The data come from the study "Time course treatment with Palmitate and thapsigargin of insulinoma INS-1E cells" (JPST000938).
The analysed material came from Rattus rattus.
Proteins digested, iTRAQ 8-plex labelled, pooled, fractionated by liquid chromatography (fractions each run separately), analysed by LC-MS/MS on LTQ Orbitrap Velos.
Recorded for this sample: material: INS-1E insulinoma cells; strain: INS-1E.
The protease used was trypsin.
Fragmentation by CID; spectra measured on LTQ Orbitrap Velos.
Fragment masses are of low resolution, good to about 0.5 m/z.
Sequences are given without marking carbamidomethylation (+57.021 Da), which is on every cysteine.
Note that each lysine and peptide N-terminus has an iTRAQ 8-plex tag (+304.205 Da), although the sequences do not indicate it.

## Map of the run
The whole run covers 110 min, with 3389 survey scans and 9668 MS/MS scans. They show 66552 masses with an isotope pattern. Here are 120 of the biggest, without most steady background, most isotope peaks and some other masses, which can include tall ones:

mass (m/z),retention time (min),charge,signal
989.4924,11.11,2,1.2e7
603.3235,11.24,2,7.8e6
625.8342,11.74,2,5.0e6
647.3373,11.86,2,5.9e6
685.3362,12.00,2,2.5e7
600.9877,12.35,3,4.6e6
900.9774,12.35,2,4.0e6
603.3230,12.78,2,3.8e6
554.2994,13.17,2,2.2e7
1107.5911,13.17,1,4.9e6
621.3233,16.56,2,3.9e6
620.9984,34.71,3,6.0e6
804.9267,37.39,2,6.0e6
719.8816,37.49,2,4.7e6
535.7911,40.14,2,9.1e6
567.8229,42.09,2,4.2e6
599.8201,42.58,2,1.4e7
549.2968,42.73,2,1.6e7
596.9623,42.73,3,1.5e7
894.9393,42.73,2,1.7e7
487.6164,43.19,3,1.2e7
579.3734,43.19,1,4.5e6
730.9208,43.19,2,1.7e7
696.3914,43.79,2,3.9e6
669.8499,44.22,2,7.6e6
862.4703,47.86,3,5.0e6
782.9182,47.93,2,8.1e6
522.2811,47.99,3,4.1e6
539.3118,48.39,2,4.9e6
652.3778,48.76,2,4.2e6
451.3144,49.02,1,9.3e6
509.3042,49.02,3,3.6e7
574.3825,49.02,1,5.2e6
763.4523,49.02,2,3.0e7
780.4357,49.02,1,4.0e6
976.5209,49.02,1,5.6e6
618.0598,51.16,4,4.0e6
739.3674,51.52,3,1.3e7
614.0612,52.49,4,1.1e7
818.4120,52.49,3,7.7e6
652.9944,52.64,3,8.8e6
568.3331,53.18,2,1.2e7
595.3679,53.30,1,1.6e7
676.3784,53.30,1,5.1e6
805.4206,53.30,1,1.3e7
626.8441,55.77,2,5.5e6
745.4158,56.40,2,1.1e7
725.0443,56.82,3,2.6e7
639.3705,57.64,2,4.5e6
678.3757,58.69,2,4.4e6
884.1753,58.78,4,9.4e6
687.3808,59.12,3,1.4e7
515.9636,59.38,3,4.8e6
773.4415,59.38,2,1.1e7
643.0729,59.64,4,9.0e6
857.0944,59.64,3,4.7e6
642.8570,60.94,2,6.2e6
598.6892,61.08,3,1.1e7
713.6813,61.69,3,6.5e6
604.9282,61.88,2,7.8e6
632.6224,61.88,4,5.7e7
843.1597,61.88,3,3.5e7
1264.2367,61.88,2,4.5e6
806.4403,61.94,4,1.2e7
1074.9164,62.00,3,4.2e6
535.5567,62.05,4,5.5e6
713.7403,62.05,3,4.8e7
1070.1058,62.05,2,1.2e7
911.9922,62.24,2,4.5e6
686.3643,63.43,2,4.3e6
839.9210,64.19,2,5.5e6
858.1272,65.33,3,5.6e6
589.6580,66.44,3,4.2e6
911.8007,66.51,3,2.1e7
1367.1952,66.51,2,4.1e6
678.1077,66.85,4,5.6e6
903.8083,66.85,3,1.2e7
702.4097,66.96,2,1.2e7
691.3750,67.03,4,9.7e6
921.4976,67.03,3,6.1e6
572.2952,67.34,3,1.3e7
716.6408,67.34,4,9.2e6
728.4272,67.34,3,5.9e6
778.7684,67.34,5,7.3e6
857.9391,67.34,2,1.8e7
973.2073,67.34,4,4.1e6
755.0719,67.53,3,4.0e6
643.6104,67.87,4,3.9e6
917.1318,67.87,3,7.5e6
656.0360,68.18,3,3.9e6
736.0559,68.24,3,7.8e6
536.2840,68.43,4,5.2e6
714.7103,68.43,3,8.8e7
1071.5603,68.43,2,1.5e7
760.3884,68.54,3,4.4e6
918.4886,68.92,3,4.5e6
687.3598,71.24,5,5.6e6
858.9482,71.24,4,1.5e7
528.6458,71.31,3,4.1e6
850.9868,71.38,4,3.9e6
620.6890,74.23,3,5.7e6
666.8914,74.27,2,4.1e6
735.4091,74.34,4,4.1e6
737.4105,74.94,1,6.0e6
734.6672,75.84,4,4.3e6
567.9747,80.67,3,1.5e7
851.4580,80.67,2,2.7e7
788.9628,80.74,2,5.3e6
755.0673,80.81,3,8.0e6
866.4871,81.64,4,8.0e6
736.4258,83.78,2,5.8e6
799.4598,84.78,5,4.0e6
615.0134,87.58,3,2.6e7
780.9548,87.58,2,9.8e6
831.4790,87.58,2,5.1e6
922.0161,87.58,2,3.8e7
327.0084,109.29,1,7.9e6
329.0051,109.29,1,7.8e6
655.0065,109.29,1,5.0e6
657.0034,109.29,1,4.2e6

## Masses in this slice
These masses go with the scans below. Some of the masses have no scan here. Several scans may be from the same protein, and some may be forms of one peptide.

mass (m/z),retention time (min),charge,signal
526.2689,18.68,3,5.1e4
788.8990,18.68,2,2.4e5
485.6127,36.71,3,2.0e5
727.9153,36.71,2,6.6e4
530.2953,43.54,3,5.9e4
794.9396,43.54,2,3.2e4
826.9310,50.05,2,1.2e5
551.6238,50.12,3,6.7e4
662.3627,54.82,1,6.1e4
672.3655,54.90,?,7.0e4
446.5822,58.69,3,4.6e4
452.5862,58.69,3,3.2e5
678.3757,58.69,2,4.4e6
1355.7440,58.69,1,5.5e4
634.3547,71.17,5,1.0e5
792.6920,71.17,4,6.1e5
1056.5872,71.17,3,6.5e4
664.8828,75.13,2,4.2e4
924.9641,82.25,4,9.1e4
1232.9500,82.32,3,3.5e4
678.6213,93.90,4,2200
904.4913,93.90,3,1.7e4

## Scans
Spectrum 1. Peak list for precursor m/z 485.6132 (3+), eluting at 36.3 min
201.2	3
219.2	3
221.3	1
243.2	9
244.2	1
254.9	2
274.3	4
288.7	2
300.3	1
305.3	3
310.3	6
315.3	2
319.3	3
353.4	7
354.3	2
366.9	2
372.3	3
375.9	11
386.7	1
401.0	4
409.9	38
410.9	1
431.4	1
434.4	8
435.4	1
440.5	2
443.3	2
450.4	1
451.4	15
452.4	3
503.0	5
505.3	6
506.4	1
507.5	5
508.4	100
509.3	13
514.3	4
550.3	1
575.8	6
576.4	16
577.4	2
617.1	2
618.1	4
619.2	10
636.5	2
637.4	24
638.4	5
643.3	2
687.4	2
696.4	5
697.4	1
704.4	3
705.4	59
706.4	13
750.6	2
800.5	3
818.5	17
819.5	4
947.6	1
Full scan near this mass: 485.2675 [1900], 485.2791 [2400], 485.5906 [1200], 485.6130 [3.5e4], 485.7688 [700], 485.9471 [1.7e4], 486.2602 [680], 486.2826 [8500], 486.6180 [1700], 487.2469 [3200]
Matches:
* EAAELEGK	99%
Source protein: Apoptotic chromatin condensation inducer 1 (Acin1, A0A8I5Y5F2, Rattus norvegicus)
Peak identities: 508.4: y2+; 705.4: b4+; 409.9: b5++; 637.4: y3+; 818.5: b5+; 576.4: b3+; 451.4: y1+; 706.4: b4+ isotope; 509.3: y2+ isotope; 375.9: y4++; 353.4: b4++; 505.3: b2+; 638.4: y3+ isotope; 819.5: b5+ isotope; 319.3: y3++; 800.5: b5-H2O+; 452.4: y1+ isotope; 577.4: b3+ isotope; 254.9: y2++; 750.6: y4+; 440.5: y5++; 506.4: b2+ isotope

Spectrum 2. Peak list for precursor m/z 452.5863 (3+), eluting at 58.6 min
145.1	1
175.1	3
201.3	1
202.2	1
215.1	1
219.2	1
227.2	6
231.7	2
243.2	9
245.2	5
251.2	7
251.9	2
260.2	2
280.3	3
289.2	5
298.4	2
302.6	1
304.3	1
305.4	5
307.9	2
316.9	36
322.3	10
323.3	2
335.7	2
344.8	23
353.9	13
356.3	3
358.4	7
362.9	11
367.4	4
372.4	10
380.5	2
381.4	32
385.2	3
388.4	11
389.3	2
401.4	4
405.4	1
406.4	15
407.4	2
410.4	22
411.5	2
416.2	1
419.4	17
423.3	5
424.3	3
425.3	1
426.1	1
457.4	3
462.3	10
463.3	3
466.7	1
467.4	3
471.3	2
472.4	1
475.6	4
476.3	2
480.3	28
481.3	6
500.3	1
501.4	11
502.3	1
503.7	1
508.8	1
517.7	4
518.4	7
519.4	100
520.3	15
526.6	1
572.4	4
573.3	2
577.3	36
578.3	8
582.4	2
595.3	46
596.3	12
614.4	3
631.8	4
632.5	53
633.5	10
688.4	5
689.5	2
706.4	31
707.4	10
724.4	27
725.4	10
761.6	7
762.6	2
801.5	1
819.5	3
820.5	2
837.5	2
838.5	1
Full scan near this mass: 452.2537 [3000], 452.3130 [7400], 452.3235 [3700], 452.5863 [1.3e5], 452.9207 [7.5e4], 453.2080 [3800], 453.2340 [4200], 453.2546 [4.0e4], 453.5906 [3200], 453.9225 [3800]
Matches:
* TLLEDGTFR	99%
Source protein: NmrA-like family domain-containing protein 1 (Fragments) (Nmral1, P86172, Rattus norvegicus)
Peak identities: 519.4: b2+; 632.5: b3+; 595.3: y5+; 316.9: b3++; 381.4: b4++; 480.3: y4+; 724.4: y6+; 410.4: y7-H2O++; 419.4: y7++; 520.3: b2+ isotope; 406.4: b1+; 353.9: y6-H2O++; 596.3: y5+ isotope; 362.9: y6++; 501.4: b2-H2O+; 725.4: y6+ isotope; 462.3: y4-H2O+; 372.4: b4-H2O++; 322.3: y2+; 633.5: b3+ isotope; 761.6: b4+; 481.3: y4+ isotope; 423.3: y3+; 614.4: b3-H2O+; 175.1: y1+; 298.4: y5++; 837.5: y7+; 762.6: b4+ isotope; 407.4: b1+ isotope; 838.5: y7+ isotope; 502.3: b2-H2O+ isotope

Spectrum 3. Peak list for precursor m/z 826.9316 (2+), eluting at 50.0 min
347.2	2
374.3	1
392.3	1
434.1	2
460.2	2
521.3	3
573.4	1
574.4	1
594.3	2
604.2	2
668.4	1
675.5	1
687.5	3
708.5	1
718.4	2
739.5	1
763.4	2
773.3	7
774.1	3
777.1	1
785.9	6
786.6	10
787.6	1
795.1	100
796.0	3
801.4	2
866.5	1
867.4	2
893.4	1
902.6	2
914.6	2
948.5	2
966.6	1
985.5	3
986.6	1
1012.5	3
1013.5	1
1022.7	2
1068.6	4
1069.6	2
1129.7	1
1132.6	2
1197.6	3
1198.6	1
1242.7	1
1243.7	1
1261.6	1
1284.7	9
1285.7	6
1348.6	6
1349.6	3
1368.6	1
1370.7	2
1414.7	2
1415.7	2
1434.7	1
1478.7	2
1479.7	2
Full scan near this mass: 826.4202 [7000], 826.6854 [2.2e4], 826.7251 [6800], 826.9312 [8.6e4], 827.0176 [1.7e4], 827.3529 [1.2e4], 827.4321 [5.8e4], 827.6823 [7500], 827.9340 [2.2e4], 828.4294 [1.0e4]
Matches:
* SEM(+15.99)AQVNLLGDR	90%
Source protein: Peptide-N(4)-(N-acetyl-beta-glucosaminyl)asparagine amidase (Ngly1, Q5XI55, Rattus norvegicus)
Peak identities: 786.6: y7+; 985.5: y9+; 521.3: b2+; 687.5: y6+; 948.5: b6-H2O+; 1132.6: y10+; 986.6: y9+ isotope; 787.6: y7+ isotope

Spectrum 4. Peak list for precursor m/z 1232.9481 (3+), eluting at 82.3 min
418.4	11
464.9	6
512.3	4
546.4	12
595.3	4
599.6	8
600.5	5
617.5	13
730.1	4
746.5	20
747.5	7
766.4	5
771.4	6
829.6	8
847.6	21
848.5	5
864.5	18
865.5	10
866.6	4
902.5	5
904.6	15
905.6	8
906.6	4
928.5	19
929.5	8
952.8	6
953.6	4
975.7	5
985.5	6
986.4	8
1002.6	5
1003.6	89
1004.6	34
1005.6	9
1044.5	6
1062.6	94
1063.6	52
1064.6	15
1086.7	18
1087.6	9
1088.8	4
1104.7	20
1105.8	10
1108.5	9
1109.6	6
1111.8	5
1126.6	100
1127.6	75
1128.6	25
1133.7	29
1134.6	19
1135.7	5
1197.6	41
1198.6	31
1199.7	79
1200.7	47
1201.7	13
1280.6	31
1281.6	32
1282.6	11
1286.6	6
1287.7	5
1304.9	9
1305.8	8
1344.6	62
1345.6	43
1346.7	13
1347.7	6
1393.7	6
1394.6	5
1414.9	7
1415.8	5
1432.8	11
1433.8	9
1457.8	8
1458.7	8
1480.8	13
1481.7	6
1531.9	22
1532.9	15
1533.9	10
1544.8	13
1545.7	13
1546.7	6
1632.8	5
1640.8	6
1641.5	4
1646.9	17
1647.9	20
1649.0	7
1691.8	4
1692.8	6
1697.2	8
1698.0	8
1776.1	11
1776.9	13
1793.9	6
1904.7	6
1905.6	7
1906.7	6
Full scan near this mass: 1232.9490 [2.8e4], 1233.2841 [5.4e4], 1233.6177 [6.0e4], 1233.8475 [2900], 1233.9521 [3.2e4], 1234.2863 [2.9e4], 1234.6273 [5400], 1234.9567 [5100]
Matches:
* LQAETGVTISQVDEETFSIFAPTPTAM(+15.99)HEAR	99%
Source protein: Polyribonucleotide nucleotidyltransferase 1, mitochondrial (Pnpt1, G3V6G7, Rattus norvegicus)
Peak identities: 1126.6: y10+; 1003.6: b7+ or b16++; 1199.7: b9-H2O+; 1127.6: y10+ isotope; 1344.6: y12+; 1200.7: b9-H2O+ isotope; 1345.6: y12+ isotope; 1197.6: y11+; 1198.6: y11+ isotope; 1531.9: b12+ or y28-H2O++; 847.6: b5+; 1104.7: b8+; 746.5: b4+; 1647.9: b13+ isotope; 928.5: y8+; 1086.7: b8-H2O+; 1646.9: b13+; 904.6: b6+; 1544.8: y14+; 617.5: b3+; 1776.9: b14+ isotope; 1545.7: y14+ isotope; 546.4: b2+; 1776.1: b14+; 1432.8: b11+; 418.4: b1+; 1105.8: b8+ isotope; 1108.5: y10-H2O+; 1304.9: b10+; 599.6: y11++ or b3-H2O+; 905.6: b6+ isotope; 1457.8: y13+; 829.6: b5-H2O+; 1458.7: y13+ isotope; 1305.8: b10+ isotope; 929.5: y8+ isotope; 1414.9: b11-H2O+; 747.5: b4+ isotope; 464.9: y8++; 1111.8: b18-H2O++; 848.5: b5+ isotope; 1691.8: y15+; 512.3: y4+

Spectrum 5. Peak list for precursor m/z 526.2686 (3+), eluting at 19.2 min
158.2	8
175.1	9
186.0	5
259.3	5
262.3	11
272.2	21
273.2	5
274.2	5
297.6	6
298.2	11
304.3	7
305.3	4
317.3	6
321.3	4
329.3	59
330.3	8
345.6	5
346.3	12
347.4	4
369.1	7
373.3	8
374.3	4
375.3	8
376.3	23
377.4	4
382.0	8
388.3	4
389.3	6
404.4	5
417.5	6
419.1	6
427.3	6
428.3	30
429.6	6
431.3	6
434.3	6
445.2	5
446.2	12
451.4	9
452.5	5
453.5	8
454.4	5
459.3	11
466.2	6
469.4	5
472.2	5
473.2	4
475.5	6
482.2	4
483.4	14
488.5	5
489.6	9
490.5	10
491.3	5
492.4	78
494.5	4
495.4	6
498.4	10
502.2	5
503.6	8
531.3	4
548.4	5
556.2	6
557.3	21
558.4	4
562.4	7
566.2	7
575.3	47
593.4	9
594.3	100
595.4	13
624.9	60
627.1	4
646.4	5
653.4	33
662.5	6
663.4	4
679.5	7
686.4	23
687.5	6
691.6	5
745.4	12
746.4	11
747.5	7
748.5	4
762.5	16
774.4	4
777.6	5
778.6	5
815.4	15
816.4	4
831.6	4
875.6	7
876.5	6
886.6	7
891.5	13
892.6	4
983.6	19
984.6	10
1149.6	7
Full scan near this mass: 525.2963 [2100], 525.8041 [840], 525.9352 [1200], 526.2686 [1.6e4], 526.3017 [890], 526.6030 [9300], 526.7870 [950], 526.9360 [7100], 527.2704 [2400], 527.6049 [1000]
Matches:
* AM(+15.99)APAEEEVGPR	99%
Source protein: Calmodulin regulated spectrin-associated protein family, member 3 (Camsap3, A0A8I6AHT4, Rattus norvegicus)
Peak identities: 594.3: b3+; 492.4: y9++; 624.9: b9++; 329.3: y3+; 575.3: b8++; 653.4: b10++; 428.3: y4+; 686.4: y6+; 376.3: b1+; 272.2: y2+; 557.3: y5+; 983.6: y9+; 762.5: b5+; 815.4: y7+; 483.4: y9-H2O++; 595.4: b3+ isotope; 891.5: b6+; 446.2: b6++; 346.3: b4++; 262.3: b2++; 984.6: y9+ isotope; 175.1: y1+; 382.0: b5++; 158.2: y1-NH3+; 1149.6: b8+; 495.4: a2+; 687.5: y6+ isotope; 816.4: y7+ isotope; 558.4: y5+ isotope; 892.6: b6+ isotope; 377.4: b1+ isotope

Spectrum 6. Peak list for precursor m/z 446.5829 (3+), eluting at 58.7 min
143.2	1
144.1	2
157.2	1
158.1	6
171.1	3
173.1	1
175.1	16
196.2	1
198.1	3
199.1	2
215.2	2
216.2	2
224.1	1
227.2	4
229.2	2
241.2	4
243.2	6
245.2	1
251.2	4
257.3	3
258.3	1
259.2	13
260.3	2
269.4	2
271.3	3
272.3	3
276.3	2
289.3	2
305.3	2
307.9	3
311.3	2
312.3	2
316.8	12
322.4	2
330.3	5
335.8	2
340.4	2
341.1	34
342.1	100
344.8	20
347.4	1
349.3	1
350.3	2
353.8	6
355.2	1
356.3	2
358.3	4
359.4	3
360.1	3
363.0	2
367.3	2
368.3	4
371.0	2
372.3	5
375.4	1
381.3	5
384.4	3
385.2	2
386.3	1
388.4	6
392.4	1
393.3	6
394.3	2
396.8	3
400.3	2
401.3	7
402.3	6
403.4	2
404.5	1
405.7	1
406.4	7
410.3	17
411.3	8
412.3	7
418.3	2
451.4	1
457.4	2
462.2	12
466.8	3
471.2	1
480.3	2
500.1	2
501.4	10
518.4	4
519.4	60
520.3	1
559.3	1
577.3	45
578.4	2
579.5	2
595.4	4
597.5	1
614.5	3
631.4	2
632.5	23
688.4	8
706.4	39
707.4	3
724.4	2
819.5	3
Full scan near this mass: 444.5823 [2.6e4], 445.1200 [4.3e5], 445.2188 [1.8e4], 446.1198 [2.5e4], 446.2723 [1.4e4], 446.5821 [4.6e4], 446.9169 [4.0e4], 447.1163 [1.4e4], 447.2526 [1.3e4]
Matches: no reliable match

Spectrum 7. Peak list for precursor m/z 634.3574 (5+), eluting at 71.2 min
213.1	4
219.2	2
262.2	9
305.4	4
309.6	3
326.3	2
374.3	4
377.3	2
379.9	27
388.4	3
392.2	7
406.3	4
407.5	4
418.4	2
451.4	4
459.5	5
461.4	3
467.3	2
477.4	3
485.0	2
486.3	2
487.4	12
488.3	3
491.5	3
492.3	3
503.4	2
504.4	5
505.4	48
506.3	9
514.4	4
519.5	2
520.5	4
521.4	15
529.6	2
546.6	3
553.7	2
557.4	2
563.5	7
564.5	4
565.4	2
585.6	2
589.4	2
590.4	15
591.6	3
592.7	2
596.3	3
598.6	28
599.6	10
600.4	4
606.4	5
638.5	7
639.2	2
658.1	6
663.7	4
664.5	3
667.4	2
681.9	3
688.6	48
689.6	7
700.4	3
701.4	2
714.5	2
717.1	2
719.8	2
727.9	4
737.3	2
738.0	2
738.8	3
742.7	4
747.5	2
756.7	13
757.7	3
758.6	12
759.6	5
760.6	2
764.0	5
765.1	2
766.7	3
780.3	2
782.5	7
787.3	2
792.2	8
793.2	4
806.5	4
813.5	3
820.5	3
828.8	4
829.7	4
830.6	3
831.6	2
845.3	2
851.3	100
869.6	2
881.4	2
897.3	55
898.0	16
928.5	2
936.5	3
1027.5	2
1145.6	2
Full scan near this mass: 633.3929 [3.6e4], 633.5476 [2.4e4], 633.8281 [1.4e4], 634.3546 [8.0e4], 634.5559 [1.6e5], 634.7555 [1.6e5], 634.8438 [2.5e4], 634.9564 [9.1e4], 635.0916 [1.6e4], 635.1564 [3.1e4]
Matches:
* SLIPDIKPLAGQEAVVDLHADDSR	99%
Source protein: Apoptotic chromatin condensation inducer 1 (Acin1, A0A8I5Y5F2, Rattus norvegicus)
Peak identities: 851.3: y21+++; 897.3: y17++; 505.4: b2+; 688.6: b7++; 598.6: y17+++; 590.4: a3+; 756.7: y14++; 487.4: b2-H2O+; 506.3: b2+ isotope; 262.2: y2+; 792.2: y15++; 392.2: b1+; 477.4: a2+; 488.3: b2-H2O+ isotope; 813.5: y7+; 700.4: y6+

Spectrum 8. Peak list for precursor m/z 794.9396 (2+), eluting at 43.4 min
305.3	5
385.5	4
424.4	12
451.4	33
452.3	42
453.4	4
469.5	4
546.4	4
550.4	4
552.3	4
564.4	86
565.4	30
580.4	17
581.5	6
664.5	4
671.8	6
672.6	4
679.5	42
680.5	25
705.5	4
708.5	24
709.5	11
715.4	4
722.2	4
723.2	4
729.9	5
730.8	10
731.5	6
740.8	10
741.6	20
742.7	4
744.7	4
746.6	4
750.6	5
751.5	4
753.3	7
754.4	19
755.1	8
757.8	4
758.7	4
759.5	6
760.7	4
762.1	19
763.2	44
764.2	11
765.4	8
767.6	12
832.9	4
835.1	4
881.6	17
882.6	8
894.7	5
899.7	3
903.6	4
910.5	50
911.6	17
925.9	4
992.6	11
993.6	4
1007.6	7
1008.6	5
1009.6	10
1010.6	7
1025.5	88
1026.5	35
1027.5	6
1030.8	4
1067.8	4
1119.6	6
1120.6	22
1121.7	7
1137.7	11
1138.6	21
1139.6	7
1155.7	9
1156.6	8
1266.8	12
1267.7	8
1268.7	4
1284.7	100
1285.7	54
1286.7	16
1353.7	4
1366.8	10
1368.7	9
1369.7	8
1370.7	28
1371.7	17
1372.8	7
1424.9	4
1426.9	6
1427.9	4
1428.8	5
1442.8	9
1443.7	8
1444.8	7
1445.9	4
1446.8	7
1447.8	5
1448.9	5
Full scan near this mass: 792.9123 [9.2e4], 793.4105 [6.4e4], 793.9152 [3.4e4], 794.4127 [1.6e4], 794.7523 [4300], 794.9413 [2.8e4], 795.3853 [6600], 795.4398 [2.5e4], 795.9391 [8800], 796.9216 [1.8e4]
Matches:
* FQQSDDLK	98%
Source protein: Prolyl 3-hydroxylase OGFOD1 (Ogfod1, A0ABK0M6J4, Rattus norvegicus)
Peak identities: 1025.5: b6+; 564.4: y2+; 910.5: b5+; 679.5: y3+; 452.3: b1+; 1026.5: b6+ isotope; 451.4: y1+; 565.4: y2+ isotope; 708.5: b3+; 1120.6: b7-H2O+ or y7-NH3+; 1138.6: b7+; 881.6: y5+; 580.4: b2+; 911.6: b5+ isotope; 424.4: a1+; 1137.7: y7+; 709.5: b3+ isotope; 992.6: y6-NH3+; 1009.6: y6+; 882.6: y5+ isotope; 1139.6: b7+ isotope; 1007.6: b6-H2O+; 1010.6: y6+ isotope; 1119.6: y7-H2O+; 581.5: b2+ isotope; 453.4: b1+ isotope; 993.6: y6-NH3+ isotope; 546.4: y2-H2O+

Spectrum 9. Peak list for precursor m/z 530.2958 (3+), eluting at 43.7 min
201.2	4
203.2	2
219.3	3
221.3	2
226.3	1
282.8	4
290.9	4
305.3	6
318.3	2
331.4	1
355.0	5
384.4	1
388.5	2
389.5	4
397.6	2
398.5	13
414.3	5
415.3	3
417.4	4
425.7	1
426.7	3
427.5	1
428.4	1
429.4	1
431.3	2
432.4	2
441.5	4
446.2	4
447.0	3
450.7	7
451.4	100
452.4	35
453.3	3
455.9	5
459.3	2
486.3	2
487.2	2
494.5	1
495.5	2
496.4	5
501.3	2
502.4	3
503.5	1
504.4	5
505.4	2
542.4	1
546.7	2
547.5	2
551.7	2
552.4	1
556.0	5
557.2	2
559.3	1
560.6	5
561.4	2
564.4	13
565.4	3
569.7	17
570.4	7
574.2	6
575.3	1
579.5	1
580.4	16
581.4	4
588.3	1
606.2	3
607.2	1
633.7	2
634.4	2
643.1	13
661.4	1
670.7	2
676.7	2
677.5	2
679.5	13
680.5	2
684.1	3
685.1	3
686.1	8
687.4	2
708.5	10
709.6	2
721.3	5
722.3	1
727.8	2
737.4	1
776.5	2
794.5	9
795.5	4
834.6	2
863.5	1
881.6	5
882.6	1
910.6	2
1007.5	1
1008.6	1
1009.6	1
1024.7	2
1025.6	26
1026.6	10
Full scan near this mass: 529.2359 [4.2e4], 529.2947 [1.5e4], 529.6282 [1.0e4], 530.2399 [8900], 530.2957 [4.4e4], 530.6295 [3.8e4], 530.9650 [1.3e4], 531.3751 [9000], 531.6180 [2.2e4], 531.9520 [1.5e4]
Same neutral mass as scan 8, in a different charge state and at about the same time. Shared peaks include that scan's b2+, b3+, b5+, b6+, y1+, y2+, y3+ and y5+.
Matches:
* FQQSDDLK	99%
Source protein: Prolyl 3-hydroxylase OGFOD1 (Ogfod1, A0ABK0M6J4, Rattus norvegicus)
Peak identities: 451.4: y1+; 1025.6: b6+; 569.7: y7++ or b7++; 580.4: b2+; 679.5: y3+; 564.4: y2+; 398.5: b4++; 708.5: b3+; 1026.6: b6+ isotope; 794.5: y4+; 881.6: y5+; 455.9: b5++; 441.5: y5++; 581.4: b2+ isotope; 565.4: y2+ isotope; 709.6: b3+ isotope; 910.6: b5+; 882.6: y5+ isotope

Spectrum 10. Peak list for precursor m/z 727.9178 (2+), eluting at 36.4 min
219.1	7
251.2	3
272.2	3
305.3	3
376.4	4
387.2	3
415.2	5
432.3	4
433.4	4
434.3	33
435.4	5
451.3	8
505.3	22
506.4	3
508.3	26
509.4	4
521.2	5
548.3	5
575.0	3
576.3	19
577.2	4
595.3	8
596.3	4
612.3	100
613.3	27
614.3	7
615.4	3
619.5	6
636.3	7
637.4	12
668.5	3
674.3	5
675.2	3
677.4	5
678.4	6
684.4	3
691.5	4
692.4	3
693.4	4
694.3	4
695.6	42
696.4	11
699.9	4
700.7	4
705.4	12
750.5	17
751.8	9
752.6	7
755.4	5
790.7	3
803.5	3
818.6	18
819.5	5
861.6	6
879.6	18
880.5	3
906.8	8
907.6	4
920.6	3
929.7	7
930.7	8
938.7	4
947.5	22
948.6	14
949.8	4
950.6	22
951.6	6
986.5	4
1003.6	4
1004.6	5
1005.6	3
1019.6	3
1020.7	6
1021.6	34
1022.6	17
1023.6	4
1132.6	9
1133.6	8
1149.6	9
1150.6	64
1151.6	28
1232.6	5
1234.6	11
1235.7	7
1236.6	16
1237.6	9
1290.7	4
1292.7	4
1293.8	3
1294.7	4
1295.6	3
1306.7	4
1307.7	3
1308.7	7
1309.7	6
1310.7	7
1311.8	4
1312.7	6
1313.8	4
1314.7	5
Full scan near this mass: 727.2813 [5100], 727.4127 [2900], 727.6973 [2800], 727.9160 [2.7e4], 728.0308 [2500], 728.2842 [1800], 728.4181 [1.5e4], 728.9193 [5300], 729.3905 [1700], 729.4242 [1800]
The same neutral mass as scan 1, in a different charge state and at about the same time. The peaks in common include scan 1's b2+, b3+, b4+, b5+, y1+, y2+, y3+ and y4+.
Matches:
* EAAELEGK	99%
Source protein: Apoptotic chromatin condensation inducer 1 (Acin1, A0A8I5Y5F2, Rattus norvegicus)
Peak identities: 1021.6: y7+; 434.3: b1+; 508.3: y2+; 505.3: b2+; 947.5: b6+; 950.6: y6+; 576.3: b3+; 818.6: b5+; 879.6: y5+; 750.5: y4+; 1022.6: y7+ isotope; 948.6: b6+ isotope; 637.4: y3+; 705.4: b4+; 451.3: y1+; 861.6: y5-H2O+; 619.5: y3-H2O+; 951.6: y6+ isotope; 548.3: a3+; 677.4: a4+; 819.5: b5+ isotope; 435.4: b1+ isotope; 577.2: b3+ isotope; 986.5: b7-H2O+; 509.4: y2+ isotope; 1003.6: y7-H2O+; 506.4: b2+ isotope; 880.5: y5+ isotope

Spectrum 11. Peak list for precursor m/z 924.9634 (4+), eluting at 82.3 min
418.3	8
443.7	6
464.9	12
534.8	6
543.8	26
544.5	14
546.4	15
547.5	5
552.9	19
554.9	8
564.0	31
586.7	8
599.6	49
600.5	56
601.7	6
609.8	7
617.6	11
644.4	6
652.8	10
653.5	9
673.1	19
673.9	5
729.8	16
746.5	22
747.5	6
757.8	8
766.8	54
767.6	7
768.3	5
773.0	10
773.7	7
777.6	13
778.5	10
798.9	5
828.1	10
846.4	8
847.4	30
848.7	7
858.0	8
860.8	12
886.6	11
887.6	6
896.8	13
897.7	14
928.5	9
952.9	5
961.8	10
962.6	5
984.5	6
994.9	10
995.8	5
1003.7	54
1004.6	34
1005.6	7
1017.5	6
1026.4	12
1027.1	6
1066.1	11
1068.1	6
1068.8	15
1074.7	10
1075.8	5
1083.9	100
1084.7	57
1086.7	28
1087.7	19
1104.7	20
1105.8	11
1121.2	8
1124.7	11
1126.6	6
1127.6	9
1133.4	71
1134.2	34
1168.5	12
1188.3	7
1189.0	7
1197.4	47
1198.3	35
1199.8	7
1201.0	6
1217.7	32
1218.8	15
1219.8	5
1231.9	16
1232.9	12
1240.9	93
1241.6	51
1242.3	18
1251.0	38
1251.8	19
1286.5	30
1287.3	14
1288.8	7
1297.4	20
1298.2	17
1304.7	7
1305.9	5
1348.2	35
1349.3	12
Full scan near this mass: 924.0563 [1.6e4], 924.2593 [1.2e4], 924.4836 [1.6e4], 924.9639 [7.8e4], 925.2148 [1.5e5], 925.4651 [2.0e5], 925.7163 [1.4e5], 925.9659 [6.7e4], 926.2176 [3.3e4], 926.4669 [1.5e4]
The same neutral mass as scan 4, at another charge and at about the same time. Recurring here: that scan's b3+, b4+, b5+, b8+, b10+, y8+, y8++ and y10+.
Matches:
* LQAETGVTISQVDEETFSIFAPTPTAM(+15.99)HEAR	99%
Source protein: Polyribonucleotide nucleotidyltransferase 1, mitochondrial (Pnpt1, G3V6G7, Rattus norvegicus)
Peak identities: 1083.9: y19++; 1240.9: y22++; 1133.4: y20++; 1003.7: b7+ or b16++; 1241.6: b20-H2O++; 599.6: y11++ or b3-H2O+; 1197.4: y21++ or y11+; 1251.0: b20++; 1217.7: b9+; 564.0: y10++; 1286.5: b21++; 847.4: b5+; 1086.7: b8-H2O+; 746.5: b4+; 1297.4: y23++; 1104.7: b8+; 1087.7: b8-H2O+ isotope; 673.1: y12++; 546.4: b2+; 1218.8: b9+ isotope; 896.8: y16++; 464.9: y8++; 1026.4: y18++; 1105.8: b8+ isotope; 617.6: b3+; 886.6: b6-H2O+; 773.0: y14++; 961.8: y17++; 928.5: y8+; 418.3: b1+; 846.4: y15++; 1199.8: b9-H2O+; 1304.7: b10+; 1201.0: b9-H2O+ isotope; 1126.6: y10+; 887.6: b6-H2O+ isotope; 1068.1: b17-H2O++; 747.5: b4+ isotope; 1305.9: b10+ isotope; 547.5: b2+ isotope

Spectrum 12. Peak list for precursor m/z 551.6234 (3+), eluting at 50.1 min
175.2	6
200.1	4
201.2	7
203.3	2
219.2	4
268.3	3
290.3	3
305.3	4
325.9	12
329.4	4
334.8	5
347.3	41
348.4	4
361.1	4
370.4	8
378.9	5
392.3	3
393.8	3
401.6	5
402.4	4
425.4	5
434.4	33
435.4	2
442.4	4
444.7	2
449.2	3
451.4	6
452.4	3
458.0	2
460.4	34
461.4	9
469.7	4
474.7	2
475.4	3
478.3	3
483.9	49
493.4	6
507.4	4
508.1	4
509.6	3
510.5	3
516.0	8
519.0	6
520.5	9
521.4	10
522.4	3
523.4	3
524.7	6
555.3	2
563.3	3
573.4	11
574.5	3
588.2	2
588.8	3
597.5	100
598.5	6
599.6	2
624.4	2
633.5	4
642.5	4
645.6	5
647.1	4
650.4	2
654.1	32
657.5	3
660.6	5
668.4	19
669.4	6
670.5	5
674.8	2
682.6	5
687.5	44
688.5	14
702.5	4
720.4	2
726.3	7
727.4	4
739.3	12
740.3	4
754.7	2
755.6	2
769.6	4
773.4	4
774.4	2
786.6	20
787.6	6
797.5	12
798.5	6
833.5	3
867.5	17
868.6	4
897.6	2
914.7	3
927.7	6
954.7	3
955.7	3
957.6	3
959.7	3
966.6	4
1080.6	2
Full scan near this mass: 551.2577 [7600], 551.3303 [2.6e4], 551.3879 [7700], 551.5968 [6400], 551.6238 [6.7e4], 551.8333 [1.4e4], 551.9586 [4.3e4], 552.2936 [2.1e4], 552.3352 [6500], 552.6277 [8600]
Same neutral mass as scan 3, at another charge and at about the same time. The peaks in common include scan 3's b2+, y6+ and y7+.
Matches:
* SEM(+15.99)AQVNLLGDR	99%
Source protein: Peptide-N(4)-(N-acetyl-beta-glucosaminyl)asparagine amidase (Ngly1, Q5XI55, Rattus norvegicus)
Peak identities: 597.5: b8++; 483.9: b6++; 687.5: y6+; 347.3: y3+; 460.4: y4+; 434.4: b5++; 654.1: b9++; 786.6: y7+; 668.4: b3+; 867.5: b5+; 688.5: y6+ isotope; 739.3: b4+; 573.4: y5+; 521.4: b2+; 461.4: y4+ isotope; 370.4: b4++; 787.6: y7+ isotope; 175.2: y1+; 966.6: b6+; 868.6: b5+ isotope; 740.3: b4+ isotope; 442.4: y4-H2O+; 522.4: b2+ isotope; 393.8: y7++; 290.3: y2+; 392.3: b1+; 574.5: y5+ isotope; 650.4: b3-H2O+; 1080.6: b7+

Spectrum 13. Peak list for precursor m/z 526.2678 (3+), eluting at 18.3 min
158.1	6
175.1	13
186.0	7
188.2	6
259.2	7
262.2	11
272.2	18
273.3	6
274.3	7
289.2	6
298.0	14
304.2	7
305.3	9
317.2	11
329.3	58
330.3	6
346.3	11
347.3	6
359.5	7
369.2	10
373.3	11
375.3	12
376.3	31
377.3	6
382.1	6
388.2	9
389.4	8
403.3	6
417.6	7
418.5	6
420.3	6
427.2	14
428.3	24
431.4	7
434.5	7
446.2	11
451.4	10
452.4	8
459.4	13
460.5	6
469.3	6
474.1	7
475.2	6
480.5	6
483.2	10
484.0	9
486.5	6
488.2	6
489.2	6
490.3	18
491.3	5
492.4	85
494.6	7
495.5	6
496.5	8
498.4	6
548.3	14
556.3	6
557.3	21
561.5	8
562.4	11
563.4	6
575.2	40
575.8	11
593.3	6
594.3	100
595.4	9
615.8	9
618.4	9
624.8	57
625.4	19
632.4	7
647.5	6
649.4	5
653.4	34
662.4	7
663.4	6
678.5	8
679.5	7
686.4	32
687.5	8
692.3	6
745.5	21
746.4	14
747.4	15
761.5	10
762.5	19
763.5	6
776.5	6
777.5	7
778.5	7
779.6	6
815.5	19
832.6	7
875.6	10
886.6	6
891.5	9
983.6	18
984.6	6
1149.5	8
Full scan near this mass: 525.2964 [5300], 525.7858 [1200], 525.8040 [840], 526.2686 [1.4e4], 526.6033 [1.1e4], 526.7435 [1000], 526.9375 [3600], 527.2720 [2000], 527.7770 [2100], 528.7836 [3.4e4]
The same precursor as scan 5. Recurring here: scan 5's y2+, y3+, y4+, y5+, y6+, y7+, y9+ and y9++.
Matches:
* AM(+15.99)APAEEEVGPR	99%
Source protein: Calmodulin regulated spectrin-associated protein family, member 3 (Camsap3, A0A8I6AHT4, Rattus norvegicus)
Peak identities: 594.3: b3+; 492.4: y9++; 329.3: y3+; 624.8: b9++; 575.2: b8++; 653.4: b10++; 686.4: y6+; 376.3: b1+; 428.3: y4+; 557.3: y5+; 762.5: b5+; 815.5: y7+; 272.2: y2+; 983.6: y9+; 175.1: y1+; 446.2: b6++; 595.4: b3+ isotope; 891.5: b6+; 1149.5: b8+; 687.5: y6+ isotope; 763.5: b5+ isotope; 886.6: y8+; 377.3: b1+ isotope; 984.6: y9+ isotope

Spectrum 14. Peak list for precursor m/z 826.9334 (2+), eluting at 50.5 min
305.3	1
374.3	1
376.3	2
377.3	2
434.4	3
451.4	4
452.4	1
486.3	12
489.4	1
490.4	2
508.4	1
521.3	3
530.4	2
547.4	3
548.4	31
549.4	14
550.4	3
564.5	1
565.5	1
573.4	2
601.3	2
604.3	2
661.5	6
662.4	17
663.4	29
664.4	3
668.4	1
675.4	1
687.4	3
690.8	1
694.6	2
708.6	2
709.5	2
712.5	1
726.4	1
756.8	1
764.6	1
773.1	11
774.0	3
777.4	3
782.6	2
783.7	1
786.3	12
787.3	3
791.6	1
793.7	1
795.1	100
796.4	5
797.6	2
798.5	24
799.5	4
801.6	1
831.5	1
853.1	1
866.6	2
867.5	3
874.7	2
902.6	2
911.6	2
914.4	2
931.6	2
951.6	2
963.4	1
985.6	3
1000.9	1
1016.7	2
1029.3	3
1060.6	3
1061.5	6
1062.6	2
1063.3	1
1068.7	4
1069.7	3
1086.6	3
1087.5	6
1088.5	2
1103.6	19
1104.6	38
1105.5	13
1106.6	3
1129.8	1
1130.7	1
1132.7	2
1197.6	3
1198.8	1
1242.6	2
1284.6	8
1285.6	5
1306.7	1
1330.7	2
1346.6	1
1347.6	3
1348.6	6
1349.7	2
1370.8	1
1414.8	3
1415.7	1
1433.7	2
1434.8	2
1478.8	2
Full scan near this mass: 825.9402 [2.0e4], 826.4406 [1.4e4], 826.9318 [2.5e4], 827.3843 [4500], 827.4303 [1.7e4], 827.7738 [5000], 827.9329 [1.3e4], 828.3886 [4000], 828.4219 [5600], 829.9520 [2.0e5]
Same precursor as scan 3. The peaks in common include that scan's b2+, y6+, y7+ and y9+.
Matches:
* SEM(+15.99)AQVNLLGDR	90%
Source protein: Peptide-N(4)-(N-acetyl-beta-glucosaminyl)asparagine amidase (Ngly1, Q5XI55, Rattus norvegicus)
Peak identities: 786.3: y7+; 521.3: b2+; 985.6: y9+; 787.3: y7+ isotope; 867.5: b5+; 687.4: y6+; 914.4: y8+

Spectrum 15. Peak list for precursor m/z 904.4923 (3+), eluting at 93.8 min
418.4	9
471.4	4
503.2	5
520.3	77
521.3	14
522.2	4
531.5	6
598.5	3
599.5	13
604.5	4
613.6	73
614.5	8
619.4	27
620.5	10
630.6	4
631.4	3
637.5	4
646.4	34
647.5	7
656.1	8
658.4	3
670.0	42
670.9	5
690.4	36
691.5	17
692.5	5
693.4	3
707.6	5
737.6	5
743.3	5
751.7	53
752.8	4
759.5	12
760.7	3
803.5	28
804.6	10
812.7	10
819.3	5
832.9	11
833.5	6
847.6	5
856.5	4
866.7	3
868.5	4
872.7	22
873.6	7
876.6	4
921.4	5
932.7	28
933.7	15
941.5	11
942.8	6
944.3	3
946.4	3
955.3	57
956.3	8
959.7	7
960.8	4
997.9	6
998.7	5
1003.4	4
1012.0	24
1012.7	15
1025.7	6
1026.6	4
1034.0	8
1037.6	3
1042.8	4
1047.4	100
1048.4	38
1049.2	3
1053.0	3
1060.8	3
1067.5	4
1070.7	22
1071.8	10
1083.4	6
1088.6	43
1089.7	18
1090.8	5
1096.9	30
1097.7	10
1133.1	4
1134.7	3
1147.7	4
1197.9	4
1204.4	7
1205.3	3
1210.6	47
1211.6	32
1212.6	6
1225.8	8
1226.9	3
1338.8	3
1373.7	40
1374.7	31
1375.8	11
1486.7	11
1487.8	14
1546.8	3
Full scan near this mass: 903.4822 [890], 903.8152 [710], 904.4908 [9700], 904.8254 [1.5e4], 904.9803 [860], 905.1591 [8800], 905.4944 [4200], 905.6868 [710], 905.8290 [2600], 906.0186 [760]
Matches:
* LLDILSEHLYYDEIAVPFTR	99%
Source protein: B-TFIID TATA-box binding protein associated factor 1 (Btaf1, F1LW16, Rattus norvegicus)
Peak identities: 1047.4: y9+ or b15++; 520.3: y4+; 613.6: b8++; 955.3: b13++; 751.7: b10++; 1210.6: y10+; 1088.6: b7+; 670.0: b9++; 1373.7: y11+; 690.4: y6+; 646.4: b3+; 1211.6: y10+ isotope; 1374.7: y11+ isotope; 1096.9: b16++; 803.5: y7+; 932.7: y8+; 619.4: y5+; 1012.0: b14++; 872.7: b5+; 1070.7: b7-H2O+; 1089.7: b7+ isotope; 691.5: y6+ isotope; 933.7: y8+ isotope; 521.3: y4+ isotope; 759.5: b4+; 941.5: b6-H2O+; 832.9: b11++; 1486.7: y12+; 804.6: y7+ isotope; 812.7: y13++; 620.5: y5+ isotope; 1071.8: b7-H2O+ isotope; 418.4: b1+; 1225.8: b8+; 1034.0: y17++; 873.6: b5+ isotope; 647.5: b3+ isotope; 959.7: b6+; 531.5: b2+; 503.2: y4-NH3+; 1147.7: y19++; 960.8: b6+ isotope; 760.7: b4+ isotope; 1226.9: b8+ isotope; 1338.8: b9+

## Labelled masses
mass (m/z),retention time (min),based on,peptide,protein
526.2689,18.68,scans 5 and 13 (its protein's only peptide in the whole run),AM(+15.99)APAEEEVGPR,Camsap3 (rests on one peptide)
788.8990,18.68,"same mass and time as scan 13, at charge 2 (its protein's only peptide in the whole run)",AM(+15.99)APAEEEVGPR,Camsap3 (rests on one peptide)
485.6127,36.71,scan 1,EAAELEGK,Acin1
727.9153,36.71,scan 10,EAAELEGK,Acin1
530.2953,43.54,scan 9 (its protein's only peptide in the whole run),FQQSDDLK,Ogfod1 (rests on one peptide)
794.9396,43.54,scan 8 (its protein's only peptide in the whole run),FQQSDDLK,Ogfod1 (rests on one peptide)
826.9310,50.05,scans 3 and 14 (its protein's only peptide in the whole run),SEM(+15.99)AQVNLLGDR,Ngly1 (rests on one peptide)
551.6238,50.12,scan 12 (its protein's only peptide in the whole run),SEM(+15.99)AQVNLLGDR,Ngly1 (rests on one peptide)
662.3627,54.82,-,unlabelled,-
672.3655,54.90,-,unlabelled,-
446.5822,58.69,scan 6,unlabelled,-
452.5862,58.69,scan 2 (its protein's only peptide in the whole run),TLLEDGTFR,Nmral1 (rests on one peptide)
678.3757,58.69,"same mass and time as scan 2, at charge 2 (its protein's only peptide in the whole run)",TLLEDGTFR,Nmral1 (rests on one peptide)
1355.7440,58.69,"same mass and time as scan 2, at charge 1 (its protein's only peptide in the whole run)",TLLEDGTFR,Nmral1 (rests on one peptide)
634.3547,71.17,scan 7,SLIPDIKPLAGQEAVVDLHADDSR,Acin1
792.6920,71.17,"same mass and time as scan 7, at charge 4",SLIPDIKPLAGQEAVVDLHADDSR,Acin1
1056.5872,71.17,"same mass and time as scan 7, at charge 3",SLIPDIKPLAGQEAVVDLHADDSR,Acin1
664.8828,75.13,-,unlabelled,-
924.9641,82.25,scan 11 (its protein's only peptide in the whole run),LQAETGVTISQVDEETFSIFAPTPTAM(+15.99)HEAR,Pnpt1 (rests on one peptide)
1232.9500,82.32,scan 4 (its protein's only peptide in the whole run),LQAETGVTISQVDEETFSIFAPTPTAM(+15.99)HEAR,Pnpt1 (rests on one peptide)
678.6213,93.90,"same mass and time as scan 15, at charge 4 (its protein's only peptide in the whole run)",LLDILSEHLYYDEIAVPFTR,Btaf1 (rests on one peptide)
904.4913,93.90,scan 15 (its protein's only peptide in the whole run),LLDILSEHLYYDEIAVPFTR,Btaf1 (rests on one peptide)

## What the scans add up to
- Scans 1, 7 and 10: 2 peptides of Apoptotic chromatin condensation inducer 1 (Acin1, A0A8I5Y5F2, Rattus norvegicus). These scans cover residues 136-143 and 811-834 of its 1276 residues.